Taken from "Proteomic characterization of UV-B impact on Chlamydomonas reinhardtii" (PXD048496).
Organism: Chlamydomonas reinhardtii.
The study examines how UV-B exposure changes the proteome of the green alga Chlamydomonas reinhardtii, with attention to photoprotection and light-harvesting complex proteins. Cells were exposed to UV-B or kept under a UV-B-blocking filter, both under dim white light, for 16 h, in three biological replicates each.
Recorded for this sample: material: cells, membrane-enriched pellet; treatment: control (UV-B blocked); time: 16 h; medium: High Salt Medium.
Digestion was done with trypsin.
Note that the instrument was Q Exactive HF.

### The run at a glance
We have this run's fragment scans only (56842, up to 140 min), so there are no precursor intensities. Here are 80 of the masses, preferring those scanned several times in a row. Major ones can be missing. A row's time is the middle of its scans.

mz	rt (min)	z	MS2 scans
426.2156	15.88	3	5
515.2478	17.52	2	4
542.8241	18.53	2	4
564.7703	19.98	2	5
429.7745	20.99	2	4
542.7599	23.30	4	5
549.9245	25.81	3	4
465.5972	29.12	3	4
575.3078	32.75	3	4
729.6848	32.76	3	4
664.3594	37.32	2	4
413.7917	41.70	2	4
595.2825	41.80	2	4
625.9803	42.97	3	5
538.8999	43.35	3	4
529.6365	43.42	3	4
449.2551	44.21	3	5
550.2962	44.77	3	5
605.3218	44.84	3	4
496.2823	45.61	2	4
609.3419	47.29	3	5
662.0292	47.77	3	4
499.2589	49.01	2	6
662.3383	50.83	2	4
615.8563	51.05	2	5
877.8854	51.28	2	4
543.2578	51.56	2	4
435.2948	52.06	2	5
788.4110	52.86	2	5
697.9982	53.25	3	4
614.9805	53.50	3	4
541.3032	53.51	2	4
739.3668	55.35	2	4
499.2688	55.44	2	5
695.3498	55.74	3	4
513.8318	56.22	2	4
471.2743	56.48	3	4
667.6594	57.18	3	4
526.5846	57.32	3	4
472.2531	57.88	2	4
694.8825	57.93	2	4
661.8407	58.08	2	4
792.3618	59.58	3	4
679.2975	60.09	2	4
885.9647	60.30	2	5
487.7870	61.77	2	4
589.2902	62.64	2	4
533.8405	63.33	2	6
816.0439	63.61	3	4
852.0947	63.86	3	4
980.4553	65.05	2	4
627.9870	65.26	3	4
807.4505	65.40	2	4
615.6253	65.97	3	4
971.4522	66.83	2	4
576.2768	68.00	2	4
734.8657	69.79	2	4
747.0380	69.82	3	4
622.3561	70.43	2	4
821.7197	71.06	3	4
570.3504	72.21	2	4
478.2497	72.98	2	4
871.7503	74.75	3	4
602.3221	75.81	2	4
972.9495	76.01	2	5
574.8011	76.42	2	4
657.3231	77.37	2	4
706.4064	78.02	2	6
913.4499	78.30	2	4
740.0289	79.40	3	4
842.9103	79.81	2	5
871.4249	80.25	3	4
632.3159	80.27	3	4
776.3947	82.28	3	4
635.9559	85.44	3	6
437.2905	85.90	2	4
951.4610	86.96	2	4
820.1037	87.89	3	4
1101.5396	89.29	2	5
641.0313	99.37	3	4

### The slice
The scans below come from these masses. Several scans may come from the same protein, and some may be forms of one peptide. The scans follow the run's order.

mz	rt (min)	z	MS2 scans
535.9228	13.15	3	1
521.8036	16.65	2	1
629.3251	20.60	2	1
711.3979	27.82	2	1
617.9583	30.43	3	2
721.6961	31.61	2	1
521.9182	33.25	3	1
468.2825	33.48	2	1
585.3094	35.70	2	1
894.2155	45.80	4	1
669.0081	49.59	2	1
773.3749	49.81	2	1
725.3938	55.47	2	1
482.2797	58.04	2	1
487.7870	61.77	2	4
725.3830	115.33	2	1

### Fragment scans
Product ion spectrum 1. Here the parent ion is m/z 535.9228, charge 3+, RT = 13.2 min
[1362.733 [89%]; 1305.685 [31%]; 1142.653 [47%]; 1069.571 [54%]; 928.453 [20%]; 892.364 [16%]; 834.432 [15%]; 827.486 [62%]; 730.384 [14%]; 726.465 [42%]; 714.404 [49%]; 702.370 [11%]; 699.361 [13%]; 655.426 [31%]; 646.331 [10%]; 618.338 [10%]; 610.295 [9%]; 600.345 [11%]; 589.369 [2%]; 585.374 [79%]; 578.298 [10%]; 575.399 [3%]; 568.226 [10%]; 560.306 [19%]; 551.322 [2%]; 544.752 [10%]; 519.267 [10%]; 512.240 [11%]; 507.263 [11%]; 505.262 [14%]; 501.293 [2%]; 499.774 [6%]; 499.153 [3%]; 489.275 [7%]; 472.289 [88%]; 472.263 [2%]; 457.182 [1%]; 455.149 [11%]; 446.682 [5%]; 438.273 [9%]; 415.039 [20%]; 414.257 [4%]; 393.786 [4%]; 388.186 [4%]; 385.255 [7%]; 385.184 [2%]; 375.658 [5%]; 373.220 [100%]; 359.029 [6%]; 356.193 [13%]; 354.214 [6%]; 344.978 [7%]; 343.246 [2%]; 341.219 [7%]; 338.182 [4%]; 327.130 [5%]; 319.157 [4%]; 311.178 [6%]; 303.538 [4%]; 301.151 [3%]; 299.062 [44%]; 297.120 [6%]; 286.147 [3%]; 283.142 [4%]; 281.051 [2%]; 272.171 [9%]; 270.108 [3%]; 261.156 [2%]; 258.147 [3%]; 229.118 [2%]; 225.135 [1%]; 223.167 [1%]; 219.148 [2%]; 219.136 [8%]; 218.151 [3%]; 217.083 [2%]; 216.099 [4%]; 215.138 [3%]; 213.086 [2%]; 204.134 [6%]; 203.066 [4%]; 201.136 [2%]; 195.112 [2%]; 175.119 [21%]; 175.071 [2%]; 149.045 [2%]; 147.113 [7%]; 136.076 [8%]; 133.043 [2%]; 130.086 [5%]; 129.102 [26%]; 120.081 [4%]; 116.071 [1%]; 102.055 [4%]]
Peak identities:
- 175.12: y1 +R
- 373.22: y3 +PT
- 472.29: y4 +V
- 585.37: y5 +L
- 203.07: b2 +SD
- 446.68: b8++
- 356.19: y3-NH3
- 175.07: a2
- 102.06: Imm-E
Candidate sequences:
* SDM[Oxidation]KNDANELVPTR	0.90
Protein: Uncharacterized protein (CHLRE_02g142246v5, A0A2K3E4D9)

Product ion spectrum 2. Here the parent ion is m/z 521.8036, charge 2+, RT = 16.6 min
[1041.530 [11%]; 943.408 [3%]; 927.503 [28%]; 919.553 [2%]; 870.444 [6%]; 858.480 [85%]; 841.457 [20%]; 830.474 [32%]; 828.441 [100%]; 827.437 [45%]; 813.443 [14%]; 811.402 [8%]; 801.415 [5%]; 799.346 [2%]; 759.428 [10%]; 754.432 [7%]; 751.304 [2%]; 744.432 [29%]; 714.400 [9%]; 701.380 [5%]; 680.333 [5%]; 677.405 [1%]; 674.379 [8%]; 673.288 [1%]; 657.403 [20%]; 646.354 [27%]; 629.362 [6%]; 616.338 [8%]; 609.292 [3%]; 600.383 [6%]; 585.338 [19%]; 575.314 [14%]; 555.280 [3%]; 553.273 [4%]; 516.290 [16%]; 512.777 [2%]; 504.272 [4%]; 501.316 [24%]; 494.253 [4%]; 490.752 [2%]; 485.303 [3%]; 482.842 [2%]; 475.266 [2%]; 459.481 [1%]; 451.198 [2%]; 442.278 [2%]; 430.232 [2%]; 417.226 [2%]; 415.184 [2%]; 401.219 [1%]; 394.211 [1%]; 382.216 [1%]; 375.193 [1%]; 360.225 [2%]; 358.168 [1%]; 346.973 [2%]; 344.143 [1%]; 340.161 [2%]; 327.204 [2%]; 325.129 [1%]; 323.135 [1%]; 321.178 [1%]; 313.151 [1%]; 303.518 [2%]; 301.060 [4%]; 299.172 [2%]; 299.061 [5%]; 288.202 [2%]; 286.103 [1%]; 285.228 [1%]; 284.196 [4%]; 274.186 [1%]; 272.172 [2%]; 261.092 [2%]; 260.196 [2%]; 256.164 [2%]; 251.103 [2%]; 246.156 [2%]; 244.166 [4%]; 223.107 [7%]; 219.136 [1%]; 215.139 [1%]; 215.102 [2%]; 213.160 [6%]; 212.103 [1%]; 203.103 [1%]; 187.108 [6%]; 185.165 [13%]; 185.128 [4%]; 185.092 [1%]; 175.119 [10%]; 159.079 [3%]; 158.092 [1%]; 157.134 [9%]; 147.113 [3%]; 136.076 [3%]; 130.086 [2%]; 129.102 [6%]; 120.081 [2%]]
Peak identities:
- 175.12: y1 +R
- 274.19: y2 +V
- 501.32: y4 +NI
- 600.38: y5 +V
- 657.40: y6 +G
- 744.43: y7 +S
- 858.48: y8 +N
- 185.13: b2 +AI
- 299.17: b3 +N
- 158.09: y1-NH3
- 841.46: y8-NH3
- 157.13: a2
- 327.20: VNI internal
Candidate sequences:
* AINSGVNIVR	0.99
Protein: CobW C-terminal domain-containing protein (CHLRE_01g052000v5, A0A2K3E861)
Another precursor seems to contribute: LVALAAGSNVK [z=2] - y1 147.11, b2 213.16, b3 284.20, y3 360.23, y6 575.31, y7 646.35, y9 830.47

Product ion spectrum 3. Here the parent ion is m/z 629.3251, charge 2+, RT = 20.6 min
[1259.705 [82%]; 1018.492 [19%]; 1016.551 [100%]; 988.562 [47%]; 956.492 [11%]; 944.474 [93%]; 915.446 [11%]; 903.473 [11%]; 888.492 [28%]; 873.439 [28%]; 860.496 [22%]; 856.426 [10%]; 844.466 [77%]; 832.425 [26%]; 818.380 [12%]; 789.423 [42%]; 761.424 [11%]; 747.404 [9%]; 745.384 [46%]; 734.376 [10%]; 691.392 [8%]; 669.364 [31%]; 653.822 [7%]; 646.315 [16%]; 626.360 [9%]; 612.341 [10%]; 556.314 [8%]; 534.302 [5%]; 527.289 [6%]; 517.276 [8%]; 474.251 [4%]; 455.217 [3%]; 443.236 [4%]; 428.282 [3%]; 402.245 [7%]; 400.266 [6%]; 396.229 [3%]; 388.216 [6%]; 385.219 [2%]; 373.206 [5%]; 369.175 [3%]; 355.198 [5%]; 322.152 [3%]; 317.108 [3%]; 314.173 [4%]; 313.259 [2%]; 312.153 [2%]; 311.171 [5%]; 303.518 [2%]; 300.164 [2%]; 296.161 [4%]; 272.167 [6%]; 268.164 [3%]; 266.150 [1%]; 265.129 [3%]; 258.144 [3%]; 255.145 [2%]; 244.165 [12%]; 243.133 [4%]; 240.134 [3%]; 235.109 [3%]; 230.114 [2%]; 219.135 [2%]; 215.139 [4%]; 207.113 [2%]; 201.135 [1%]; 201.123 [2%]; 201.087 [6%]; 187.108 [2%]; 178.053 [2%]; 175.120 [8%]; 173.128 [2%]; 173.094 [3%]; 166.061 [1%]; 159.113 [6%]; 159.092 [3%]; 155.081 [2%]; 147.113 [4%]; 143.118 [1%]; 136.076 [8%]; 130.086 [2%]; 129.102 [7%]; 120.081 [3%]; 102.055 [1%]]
Peak identities:
- 175.12: y1 +R
- 402.25: y3 +NI
- 517.28: y4 +D
- 646.32: y5 +E
- 745.38: y6 +V
- 873.44: y7 +Q
- 944.47: y8 +A
- 201.09: b2 +EA
- 314.17: b3 +I
- 612.34: b6 +AQV
- 385.22: y3-NH3
- 856.43: y7-NH3
- 296.16: b3-H2O
- 102.06: a1
- 173.09: a2
Candidate sequences:
* EAIAQVEDNIR	0.99
Protein: Uncharacterized protein (CHLRE_17g721250v5, A0A2K3CQB1)

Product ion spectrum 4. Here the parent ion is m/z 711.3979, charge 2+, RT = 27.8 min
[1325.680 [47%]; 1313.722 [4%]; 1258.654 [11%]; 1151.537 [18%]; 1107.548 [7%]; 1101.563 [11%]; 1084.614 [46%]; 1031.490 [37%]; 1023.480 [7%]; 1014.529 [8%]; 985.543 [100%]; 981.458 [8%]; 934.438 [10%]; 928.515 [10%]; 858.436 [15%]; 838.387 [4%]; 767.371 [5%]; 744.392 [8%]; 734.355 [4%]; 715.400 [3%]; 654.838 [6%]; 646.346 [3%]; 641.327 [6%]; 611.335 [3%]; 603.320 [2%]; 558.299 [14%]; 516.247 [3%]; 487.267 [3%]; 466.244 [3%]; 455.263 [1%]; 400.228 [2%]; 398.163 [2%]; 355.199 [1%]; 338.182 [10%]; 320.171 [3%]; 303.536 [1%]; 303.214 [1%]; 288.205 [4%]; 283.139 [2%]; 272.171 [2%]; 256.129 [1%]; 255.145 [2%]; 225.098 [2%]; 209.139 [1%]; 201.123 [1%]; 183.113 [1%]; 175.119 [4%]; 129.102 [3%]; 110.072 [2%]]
Peak identities:
- 175.12: y1 +R
- 288.21: y2 +L
- 715.40: y6
- 928.52: y8 +NV
- 985.54: y9 +G
- 1084.61: y10 +V
- 611.34: y11++ +H
- 201.12: b2 +LS
- 338.18: b3 +H
- 646.35: y12-NH3++
- 183.11: b2-H2O
- 320.17: b3-H2O
- 225.10: SH internal
- 110.07: Imm-H
Candidate sequences:
* LSHVGNVNLAELR	0.99
Protein: Uncharacterized protein (CHLRE_02g142206v5, A0A2K3E4D4)
Another precursor seems to contribute: SVDSVGGEGGLASGVNSVASQPR [z=3] - y2 272.17, y3 400.23, y5 558.30, y8 858.44, y10 1014.53, y11 1101.56

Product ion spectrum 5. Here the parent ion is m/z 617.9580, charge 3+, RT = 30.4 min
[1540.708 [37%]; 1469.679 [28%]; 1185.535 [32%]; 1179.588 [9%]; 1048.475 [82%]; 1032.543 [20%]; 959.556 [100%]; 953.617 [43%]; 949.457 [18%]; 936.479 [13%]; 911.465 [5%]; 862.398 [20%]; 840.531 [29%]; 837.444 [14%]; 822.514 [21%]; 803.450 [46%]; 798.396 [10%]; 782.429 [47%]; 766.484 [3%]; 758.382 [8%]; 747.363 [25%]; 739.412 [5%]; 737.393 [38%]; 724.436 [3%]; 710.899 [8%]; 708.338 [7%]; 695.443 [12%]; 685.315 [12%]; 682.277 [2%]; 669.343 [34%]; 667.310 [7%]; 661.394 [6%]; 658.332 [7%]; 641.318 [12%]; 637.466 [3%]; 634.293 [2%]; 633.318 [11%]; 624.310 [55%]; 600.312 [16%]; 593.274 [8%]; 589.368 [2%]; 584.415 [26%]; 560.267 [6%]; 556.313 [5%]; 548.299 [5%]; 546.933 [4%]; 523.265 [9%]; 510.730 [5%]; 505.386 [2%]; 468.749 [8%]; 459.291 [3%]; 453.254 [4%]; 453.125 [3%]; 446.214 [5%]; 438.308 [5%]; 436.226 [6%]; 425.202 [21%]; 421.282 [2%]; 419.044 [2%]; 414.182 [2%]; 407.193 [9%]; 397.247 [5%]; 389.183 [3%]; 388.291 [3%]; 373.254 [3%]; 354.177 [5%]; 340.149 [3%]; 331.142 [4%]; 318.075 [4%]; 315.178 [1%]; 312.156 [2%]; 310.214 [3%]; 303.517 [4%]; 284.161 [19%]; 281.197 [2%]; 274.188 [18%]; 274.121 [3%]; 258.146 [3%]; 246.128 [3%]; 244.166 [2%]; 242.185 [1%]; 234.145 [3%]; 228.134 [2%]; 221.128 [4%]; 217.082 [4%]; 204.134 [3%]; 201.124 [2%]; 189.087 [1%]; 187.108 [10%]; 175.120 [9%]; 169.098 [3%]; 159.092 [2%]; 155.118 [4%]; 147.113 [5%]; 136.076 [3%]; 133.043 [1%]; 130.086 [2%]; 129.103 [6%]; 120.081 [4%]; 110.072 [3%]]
Peak identities:
- 175.12: y1 +R
- 274.19: y2 +V
- 747.36: y7
- 862.40: y8 +D
- 1048.48: y9 +W
- 1185.54: y10 +H
- 593.27: y10++
- 1469.68: y13 +ANV
- 1540.71: y14 +A
- 312.16: b3 +DVP
- 600.31: y6-H2O
- 634.29: y11-NH3++
- 436.23: b5-H2O
- 187.11: a2
- 284.16: a3
- 354.18: PAAN internal
- 110.07: Imm-H
- 159.09: Imm-W
Candidate sequences:
* DVPAANVHWDEAASDVR	0.99
Protein: Dihydrolipoamide acetyltransferase component of pyruvate dehydrogenase complex (DLA3p, A8HYH4)

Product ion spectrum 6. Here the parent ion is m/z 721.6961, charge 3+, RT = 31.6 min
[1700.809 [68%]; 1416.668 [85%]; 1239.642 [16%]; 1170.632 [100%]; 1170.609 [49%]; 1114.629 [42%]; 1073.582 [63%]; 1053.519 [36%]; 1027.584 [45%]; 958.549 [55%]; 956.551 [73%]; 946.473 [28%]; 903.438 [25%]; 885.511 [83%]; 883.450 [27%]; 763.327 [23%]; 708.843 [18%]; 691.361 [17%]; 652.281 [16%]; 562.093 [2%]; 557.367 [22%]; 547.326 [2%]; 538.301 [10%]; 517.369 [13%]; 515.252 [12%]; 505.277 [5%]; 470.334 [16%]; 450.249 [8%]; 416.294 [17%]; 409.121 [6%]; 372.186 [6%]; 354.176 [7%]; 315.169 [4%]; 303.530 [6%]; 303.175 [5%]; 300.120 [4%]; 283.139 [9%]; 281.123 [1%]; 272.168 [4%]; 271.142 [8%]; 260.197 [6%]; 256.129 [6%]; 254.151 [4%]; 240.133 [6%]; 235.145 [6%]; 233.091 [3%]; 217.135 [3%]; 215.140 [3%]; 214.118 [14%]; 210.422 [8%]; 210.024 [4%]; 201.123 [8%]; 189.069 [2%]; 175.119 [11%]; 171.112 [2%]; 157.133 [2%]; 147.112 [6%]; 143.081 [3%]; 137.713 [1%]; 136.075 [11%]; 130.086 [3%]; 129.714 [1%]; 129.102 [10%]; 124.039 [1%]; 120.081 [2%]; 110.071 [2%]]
Peak identities:
- 147.11: y1 +K
- 416.29: y3 +LR
- 1053.52: y8
- 1416.67: y11 +PEH
- 708.84: y11++
- 1700.81: y14 +GNL
- 201.12: b2 +SI
- 129.10: y1-H2O
- 130.09: y1-NH3
- 271.14: VGN internal
- 110.07: Imm-H
- 136.08: Imm-Y
Candidate sequences:
* SIYVGNLPEHYTEEDLRK	0.90
Protein: RRM domain-containing protein (CHLRE_03g169150v5, A0A2K3DWY6)
Another precursor seems to contribute: AAALSAAGGAAAGGLALK [z=2] - b2 143.08, b3 214.12, y2 260.20, y11 885.51, y12 956.55, y13 1027.58

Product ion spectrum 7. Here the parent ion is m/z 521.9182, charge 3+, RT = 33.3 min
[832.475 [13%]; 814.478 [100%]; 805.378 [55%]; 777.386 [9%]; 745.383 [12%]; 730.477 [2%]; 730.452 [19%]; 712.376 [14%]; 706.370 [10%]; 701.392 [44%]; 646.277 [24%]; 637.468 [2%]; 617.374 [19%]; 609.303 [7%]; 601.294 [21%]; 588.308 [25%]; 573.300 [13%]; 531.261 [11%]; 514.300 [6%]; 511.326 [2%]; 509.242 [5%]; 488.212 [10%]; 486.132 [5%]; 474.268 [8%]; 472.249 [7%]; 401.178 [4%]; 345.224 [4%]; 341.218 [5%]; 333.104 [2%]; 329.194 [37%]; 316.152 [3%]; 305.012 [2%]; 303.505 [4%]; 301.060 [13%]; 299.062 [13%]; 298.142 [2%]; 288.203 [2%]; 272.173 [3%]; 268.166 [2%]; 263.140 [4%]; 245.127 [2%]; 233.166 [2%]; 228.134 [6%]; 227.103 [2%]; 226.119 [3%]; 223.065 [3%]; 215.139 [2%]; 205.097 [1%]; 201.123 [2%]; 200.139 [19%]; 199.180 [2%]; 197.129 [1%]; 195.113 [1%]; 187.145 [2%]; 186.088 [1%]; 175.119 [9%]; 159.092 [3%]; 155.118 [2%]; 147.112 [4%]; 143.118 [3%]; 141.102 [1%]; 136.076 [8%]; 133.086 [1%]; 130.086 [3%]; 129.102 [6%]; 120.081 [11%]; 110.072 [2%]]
Peak identities:
- 175.12: y1 +R
- 329.19: y3 +PG
- 531.26: y5 +SD
- 646.28: y6 +D
- 401.18: b3 +RED
- 488.21: b4 +S
- 601.29: b5 +L
- 805.38: b7 +FG
- 573.30: a5
- 777.39: a7
- 298.14: DSL-H2O internal
- 316.15: DSL internal
- 120.08: Imm-F
Candidate sequences:
* REDSLFGLDSDPGR	0.99
Protein: NAD(P)-binding domain-containing protein (CHLRE_11g467755v5, A0A2K3D7X2)
Another precursor seems to contribute: NILLNEGIR [z=2] - b2 228.13, y2 288.20, b3 341.22, y3 345.22, y4 474.27, y5 588.31, y6 701.39, y7 814.48

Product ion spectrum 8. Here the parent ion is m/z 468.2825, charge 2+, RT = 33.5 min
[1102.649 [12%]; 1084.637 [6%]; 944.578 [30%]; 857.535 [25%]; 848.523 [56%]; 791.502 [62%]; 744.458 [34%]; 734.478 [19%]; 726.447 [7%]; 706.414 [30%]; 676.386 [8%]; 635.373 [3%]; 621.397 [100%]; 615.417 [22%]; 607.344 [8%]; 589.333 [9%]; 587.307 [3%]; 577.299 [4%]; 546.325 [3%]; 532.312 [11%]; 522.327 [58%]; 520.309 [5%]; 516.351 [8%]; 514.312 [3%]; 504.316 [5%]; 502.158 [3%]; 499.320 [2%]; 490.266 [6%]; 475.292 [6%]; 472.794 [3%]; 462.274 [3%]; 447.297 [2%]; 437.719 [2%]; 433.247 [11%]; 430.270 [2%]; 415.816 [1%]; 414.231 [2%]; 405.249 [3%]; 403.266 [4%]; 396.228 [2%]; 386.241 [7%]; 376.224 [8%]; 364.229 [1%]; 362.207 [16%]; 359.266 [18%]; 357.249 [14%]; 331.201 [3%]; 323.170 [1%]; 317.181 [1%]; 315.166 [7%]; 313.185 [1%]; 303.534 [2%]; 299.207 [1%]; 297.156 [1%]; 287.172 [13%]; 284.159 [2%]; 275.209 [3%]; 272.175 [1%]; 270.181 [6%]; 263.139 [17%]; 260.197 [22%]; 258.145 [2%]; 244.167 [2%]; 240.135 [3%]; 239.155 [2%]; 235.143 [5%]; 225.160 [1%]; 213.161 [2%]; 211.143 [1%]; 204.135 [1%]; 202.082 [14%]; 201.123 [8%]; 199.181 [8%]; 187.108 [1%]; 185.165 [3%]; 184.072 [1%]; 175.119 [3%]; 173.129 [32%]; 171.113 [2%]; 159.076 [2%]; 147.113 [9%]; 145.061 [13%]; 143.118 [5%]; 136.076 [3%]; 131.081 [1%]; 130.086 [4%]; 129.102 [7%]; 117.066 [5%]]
Peak identities:
- 147.11: y1 +K
- 260.20: y2 +L
- 359.27: y3 +V
- 522.33: y4 +Y
- 621.40: y5 +V
- 734.48: y6 +L
- 791.50: y7 +G
- 848.52: y8 +G
- 145.06: b2 +SG
- 202.08: b3 +G
- 315.17: b4 +L
- 414.23: b5 +V
- 577.30: b6 +Y
- 129.10: y1-H2O
- 130.09: y1-NH3
- 504.32: y4-H2O
- 184.07: b3-H2O
- 297.16: b4-H2O
- 396.23: b5-H2O
- 117.07: a2
- 287.17: a4
- 386.24: a5
- 143.12: GL-CO internal
- 171.11: GL internal
- 185.17: LV-CO internal
- 213.16: LV internal
- 235.14: VY-CO internal
- 263.14: VY internal
- 270.18: GLV internal
- 362.21: VYV internal
- 376.22: LVY internal
- 433.25: GLVY internal
- 475.29: LVYV internal
- 136.08: Imm-Y
Candidate sequences:
* SGGLVYVLK	0.99
Protein: Uncharacterized protein (CHLRE_02g142206v5, A0A2K3E4D4)

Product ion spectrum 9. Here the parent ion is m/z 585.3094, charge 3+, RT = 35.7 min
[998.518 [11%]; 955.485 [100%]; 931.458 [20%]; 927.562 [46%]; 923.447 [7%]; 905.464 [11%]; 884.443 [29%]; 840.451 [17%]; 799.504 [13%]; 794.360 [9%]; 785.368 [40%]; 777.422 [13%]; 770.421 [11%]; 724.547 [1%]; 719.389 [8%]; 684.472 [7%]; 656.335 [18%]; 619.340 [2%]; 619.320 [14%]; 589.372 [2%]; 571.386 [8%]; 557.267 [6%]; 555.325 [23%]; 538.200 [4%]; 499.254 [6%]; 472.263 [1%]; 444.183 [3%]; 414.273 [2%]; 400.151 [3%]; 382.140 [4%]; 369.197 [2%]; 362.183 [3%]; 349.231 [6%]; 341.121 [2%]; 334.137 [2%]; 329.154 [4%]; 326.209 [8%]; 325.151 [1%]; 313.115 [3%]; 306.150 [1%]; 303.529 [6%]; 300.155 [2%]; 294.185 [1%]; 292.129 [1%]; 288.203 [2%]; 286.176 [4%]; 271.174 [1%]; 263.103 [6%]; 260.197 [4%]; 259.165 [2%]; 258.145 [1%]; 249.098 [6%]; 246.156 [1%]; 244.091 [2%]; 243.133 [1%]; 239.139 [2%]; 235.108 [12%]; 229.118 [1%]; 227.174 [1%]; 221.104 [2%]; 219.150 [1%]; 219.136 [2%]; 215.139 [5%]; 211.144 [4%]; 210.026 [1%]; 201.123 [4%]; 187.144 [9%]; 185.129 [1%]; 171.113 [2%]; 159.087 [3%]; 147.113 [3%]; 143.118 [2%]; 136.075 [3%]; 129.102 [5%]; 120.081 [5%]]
Peak identities: none made
Candidate sequences: not identified

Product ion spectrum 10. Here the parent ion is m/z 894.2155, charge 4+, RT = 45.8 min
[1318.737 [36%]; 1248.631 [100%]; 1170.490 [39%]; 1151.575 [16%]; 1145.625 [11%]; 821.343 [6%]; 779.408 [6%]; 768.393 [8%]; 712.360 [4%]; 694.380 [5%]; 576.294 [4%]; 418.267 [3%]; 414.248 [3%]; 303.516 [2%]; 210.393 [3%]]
Peak identities:
- 414.25: y4
- 768.39: y8
- 1151.58: y12
- 576.29: y12++
- 1248.63: y13 +P
- 1145.63: b11
Candidate sequences:
* LTPEQAHALALGPQSGQAAAAAGITPPASQGPAEAAPR	0.60
Protein: Dihydrolipoamide acetyltransferase component of pyruvate dehydrogenase complex (DLA3p, A8HYH4), if the peptide is right

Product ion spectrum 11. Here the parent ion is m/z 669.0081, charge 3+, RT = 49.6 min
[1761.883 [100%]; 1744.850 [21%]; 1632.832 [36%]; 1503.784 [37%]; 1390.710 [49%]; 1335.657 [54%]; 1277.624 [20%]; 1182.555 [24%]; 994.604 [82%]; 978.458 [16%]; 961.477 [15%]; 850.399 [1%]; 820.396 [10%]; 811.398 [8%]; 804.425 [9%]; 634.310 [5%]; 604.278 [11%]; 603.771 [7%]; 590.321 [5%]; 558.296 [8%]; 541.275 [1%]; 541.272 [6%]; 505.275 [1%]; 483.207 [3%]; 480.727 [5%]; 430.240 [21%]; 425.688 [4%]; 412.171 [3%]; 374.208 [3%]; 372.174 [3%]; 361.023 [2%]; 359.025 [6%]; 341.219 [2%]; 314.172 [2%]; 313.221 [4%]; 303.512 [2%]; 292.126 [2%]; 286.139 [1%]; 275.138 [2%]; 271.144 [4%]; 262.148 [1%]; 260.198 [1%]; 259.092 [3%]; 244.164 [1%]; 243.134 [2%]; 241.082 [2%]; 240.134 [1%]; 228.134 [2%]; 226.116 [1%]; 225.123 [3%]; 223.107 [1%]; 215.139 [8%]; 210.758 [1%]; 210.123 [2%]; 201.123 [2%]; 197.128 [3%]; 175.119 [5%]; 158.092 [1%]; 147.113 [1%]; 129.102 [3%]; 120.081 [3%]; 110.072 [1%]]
Peak identities: none made
Candidate sequences: no confident match
Seems to contain ions of: EIEELLSRDDFVQPASR [z=3] - y1 175.12, b2 243.13, b3 372.17, y4 430.24, y5 558.30, y11 1277.62, y12 1390.71, y13 1503.78, y14 1632.83, y15 1761.88

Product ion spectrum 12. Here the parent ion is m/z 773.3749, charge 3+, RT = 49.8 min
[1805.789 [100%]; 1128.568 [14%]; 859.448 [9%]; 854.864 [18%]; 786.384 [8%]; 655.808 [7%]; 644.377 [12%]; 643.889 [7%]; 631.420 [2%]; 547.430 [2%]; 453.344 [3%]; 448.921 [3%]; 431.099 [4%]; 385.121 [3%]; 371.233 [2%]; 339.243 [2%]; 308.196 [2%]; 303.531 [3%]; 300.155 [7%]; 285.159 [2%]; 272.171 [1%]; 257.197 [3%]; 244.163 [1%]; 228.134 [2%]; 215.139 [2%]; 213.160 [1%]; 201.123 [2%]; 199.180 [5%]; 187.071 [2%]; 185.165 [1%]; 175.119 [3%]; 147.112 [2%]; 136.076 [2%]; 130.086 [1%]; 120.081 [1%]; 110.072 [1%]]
Peak identities:
- 175.12: y1 +R
- 272.17: y2 +P
- 854.86: y16++
- 1805.79: y17 +P
- 187.07: b2 +GE
- 300.16: b3 +L
- 185.17: LV-CO internal
- 213.16: LV internal
- 308.20: LPP internal
- 110.07: Imm-H
Candidate sequences:
* GELVLPPIAEADDEAEDSGHPR with an M+1 precursor	0.80
Protein: CobW C-terminal domain-containing protein (CHLRE_01g052000v5, A0A2K3E861), if the peptide is right

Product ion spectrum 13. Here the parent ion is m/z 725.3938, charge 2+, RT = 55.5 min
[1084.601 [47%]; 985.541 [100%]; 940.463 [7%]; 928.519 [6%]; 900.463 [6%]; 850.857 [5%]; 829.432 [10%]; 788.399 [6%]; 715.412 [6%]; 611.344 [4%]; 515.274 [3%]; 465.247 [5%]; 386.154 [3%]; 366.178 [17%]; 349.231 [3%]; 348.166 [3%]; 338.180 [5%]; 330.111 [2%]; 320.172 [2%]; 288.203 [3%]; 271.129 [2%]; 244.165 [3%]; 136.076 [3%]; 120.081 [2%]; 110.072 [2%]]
Against scan 4, this peptide measures about 27.99 Da heavier. Recurring here: scan 4's y2, y6, y8, y9, y10 and y11++. Moved by the same mass: that scan's b3 to 366.18.
Peak identities:
- 288.20: y2 +LR
- 715.41: y6
- 928.52: y8 +NV
- 985.54: y9 +G
- 1084.60: y10 +V
- 611.34: y11++ +H
- 366.18: b3 +[Formyl]-LSH
- 465.25: b4 +V
- 348.17: b3-H2O
- 338.18: a3
- 110.07: Imm-H
Candidate sequences:
* [Formyl]-LSHVGNVNLAELR	0.85
Protein: Uncharacterized protein (CHLRE_02g142206v5, A0A2K3E4D4)

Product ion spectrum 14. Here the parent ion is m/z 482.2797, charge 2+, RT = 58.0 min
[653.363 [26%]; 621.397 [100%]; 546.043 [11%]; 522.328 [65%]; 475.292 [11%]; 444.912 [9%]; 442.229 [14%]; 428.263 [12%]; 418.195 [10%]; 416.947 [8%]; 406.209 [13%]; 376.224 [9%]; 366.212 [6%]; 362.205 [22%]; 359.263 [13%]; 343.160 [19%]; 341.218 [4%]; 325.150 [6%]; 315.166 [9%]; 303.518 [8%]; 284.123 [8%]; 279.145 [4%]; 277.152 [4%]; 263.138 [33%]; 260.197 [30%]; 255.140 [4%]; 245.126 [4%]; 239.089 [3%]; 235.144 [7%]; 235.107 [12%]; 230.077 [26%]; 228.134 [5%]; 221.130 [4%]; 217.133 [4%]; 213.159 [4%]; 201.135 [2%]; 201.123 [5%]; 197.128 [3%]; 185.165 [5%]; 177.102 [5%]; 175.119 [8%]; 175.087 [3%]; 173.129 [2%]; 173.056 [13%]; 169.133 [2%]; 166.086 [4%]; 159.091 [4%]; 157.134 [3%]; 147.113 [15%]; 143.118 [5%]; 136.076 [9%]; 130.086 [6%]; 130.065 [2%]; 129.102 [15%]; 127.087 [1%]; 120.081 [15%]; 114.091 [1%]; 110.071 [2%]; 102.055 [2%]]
Compared with scan 8, the neutral mass is about 27.99 Da heavier. Recurring here: scan 8's y1, y2, y3, y4 and y5. Moved by the same mass: that scan's b2 to 173.06, b3 to 230.08, b4 to 343.16, b5 to 442.23.
Peak identities:
- 147.11: y1 +K
- 260.20: y2 +L
- 359.26: y3 +V
- 522.33: y4 +Y
- 621.40: y5 +V
- 173.06: b2 +[Formyl]-SG
- 230.08: b3 +G
- 343.16: b4 +L
- 442.23: b5 +V
- 129.10: y1-H2O
- 130.09: y1-NH3
- 325.15: b4-H2O
- 315.17: a4
- 185.17: LV-CO internal
- 213.16: LV internal
- 228.13: GGL internal
- 235.14: VY-CO internal
- 263.14: VY internal
- 362.21: VYV internal
- 376.22: LVY internal
- 475.29: LVYV internal
- 136.08: Imm-Y
Candidate sequences:
* [Formyl]-SGGLVYVLK	0.90
Protein: Uncharacterized protein (CHLRE_02g142206v5, A0A2K3E4D4)

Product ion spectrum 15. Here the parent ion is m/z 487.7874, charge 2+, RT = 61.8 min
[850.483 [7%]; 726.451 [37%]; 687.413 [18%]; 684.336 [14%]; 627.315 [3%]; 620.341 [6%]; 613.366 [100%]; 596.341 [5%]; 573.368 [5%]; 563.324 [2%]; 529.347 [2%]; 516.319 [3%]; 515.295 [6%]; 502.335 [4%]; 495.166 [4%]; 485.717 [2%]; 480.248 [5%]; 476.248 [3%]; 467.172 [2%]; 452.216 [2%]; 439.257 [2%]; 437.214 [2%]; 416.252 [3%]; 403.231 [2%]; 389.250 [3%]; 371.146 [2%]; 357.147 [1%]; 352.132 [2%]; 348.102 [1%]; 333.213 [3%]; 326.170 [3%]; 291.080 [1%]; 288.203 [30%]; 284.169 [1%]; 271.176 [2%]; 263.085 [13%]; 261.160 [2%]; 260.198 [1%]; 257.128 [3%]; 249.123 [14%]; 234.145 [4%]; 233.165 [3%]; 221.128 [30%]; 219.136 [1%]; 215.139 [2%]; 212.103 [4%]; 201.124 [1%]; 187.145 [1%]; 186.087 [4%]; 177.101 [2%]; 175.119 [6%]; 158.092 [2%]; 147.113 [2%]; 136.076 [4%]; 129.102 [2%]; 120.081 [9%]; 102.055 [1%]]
Peak identities:
- 175.12: y1 +R
- 288.20: y2 +L
- 403.23: y3 +D
- 516.32: y4 +L
- 613.37: y5 +P
- 726.45: y6 +L
- 249.12: b2 +TF
- 158.09: y1-NH3
- 271.18: y2-NH3
- 596.34: y5-NH3
- 221.13: a2
- 233.17: FL-CO internal
- 261.16: FL internal
- 326.17: PLD internal
- 439.26: LPLD internal
- 120.08: Imm-F
Candidate sequences:
* TFLPLDLR	0.99
Protein: Uncharacterized protein (CHLRE_14g617900v5, A8HNX3)

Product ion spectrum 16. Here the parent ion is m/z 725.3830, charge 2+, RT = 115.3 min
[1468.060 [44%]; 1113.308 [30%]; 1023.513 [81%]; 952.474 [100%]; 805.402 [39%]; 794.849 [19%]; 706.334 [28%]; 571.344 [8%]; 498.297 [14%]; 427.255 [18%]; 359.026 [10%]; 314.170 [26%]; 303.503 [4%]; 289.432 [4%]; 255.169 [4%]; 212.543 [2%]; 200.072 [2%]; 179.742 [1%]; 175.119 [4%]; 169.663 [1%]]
Peak identities:
- 175.12: y1 +R
- 706.33: y6
- 805.40: y7 +V
- 952.47: y8 +F
- 1023.51: y9 +A
- 314.17: b3 +[Formyl]-TAL
- 427.26: b4 +I
- 498.30: b5 +A
Candidate sequences:
* [Formyl]-TALIAFVATETER	0.85
Protein: Uncharacterized protein (CHLRE_02g142206v5, A0A2K3E4D4)

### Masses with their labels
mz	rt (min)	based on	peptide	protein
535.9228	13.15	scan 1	SDM[Oxidation]KNDANELVPTR	Uncharacterized protein (A0A2K3E4D9)
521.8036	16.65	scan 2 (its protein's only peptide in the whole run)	AINSGVNIVR	CobW C-terminal domain-containing protein (A0A2K3E861) (rests on one peptide)
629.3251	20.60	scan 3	EAIAQVEDNIR	Uncharacterized protein (A0A2K3CQB1)
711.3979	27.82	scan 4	LSHVGNVNLAELR	Uncharacterized protein (A0A2K3E4D4)
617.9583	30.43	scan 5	DVPAANVHWDEAASDVR	DLA3p
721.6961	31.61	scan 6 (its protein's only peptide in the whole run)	SIYVGNLPEHYTEEDLRK	RRM domain-containing protein (A0A2K3DWY6) (rests on one peptide)
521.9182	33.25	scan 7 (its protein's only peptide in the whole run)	REDSLFGLDSDPGR	NAD(P)-binding domain-containing protein (A0A2K3D7X2) (rests on one peptide)
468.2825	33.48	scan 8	SGGLVYVLK	Uncharacterized protein (A0A2K3E4D4)
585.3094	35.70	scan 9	no label	-
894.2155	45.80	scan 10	LTPEQAHALALGPQSGQAAAAAGITPPASQGPAEAAPR (uncertain)	DLA3p, if the peptide is right
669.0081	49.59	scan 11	no label	-
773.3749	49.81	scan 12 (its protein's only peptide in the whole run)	GELVLPPIAEADDEAEDSGHPR with an M+1 precursor (uncertain)	CobW C-terminal domain-containing protein (A0A2K3E861), if the peptide is right (rests on one peptide)
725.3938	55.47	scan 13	[Formyl]-LSHVGNVNLAELR	Uncharacterized protein (A0A2K3E4D4)
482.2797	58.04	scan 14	[Formyl]-SGGLVYVLK	Uncharacterized protein (A0A2K3E4D4)
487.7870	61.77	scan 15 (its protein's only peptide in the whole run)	TFLPLDLR	Uncharacterized protein (A8HNX3) (rests on one peptide)
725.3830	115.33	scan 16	[Formyl]-TALIAFVATETER	Uncharacterized protein (A0A2K3E4D4)

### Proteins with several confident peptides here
- Scans 4, 8, 13, 14 and 16: 3 peptides of Uncharacterized protein (CHLRE_02g142206v5, A0A2K3E4D4). These scans cover residues 105-117, 173-185 and 263-271 of its 302 residues.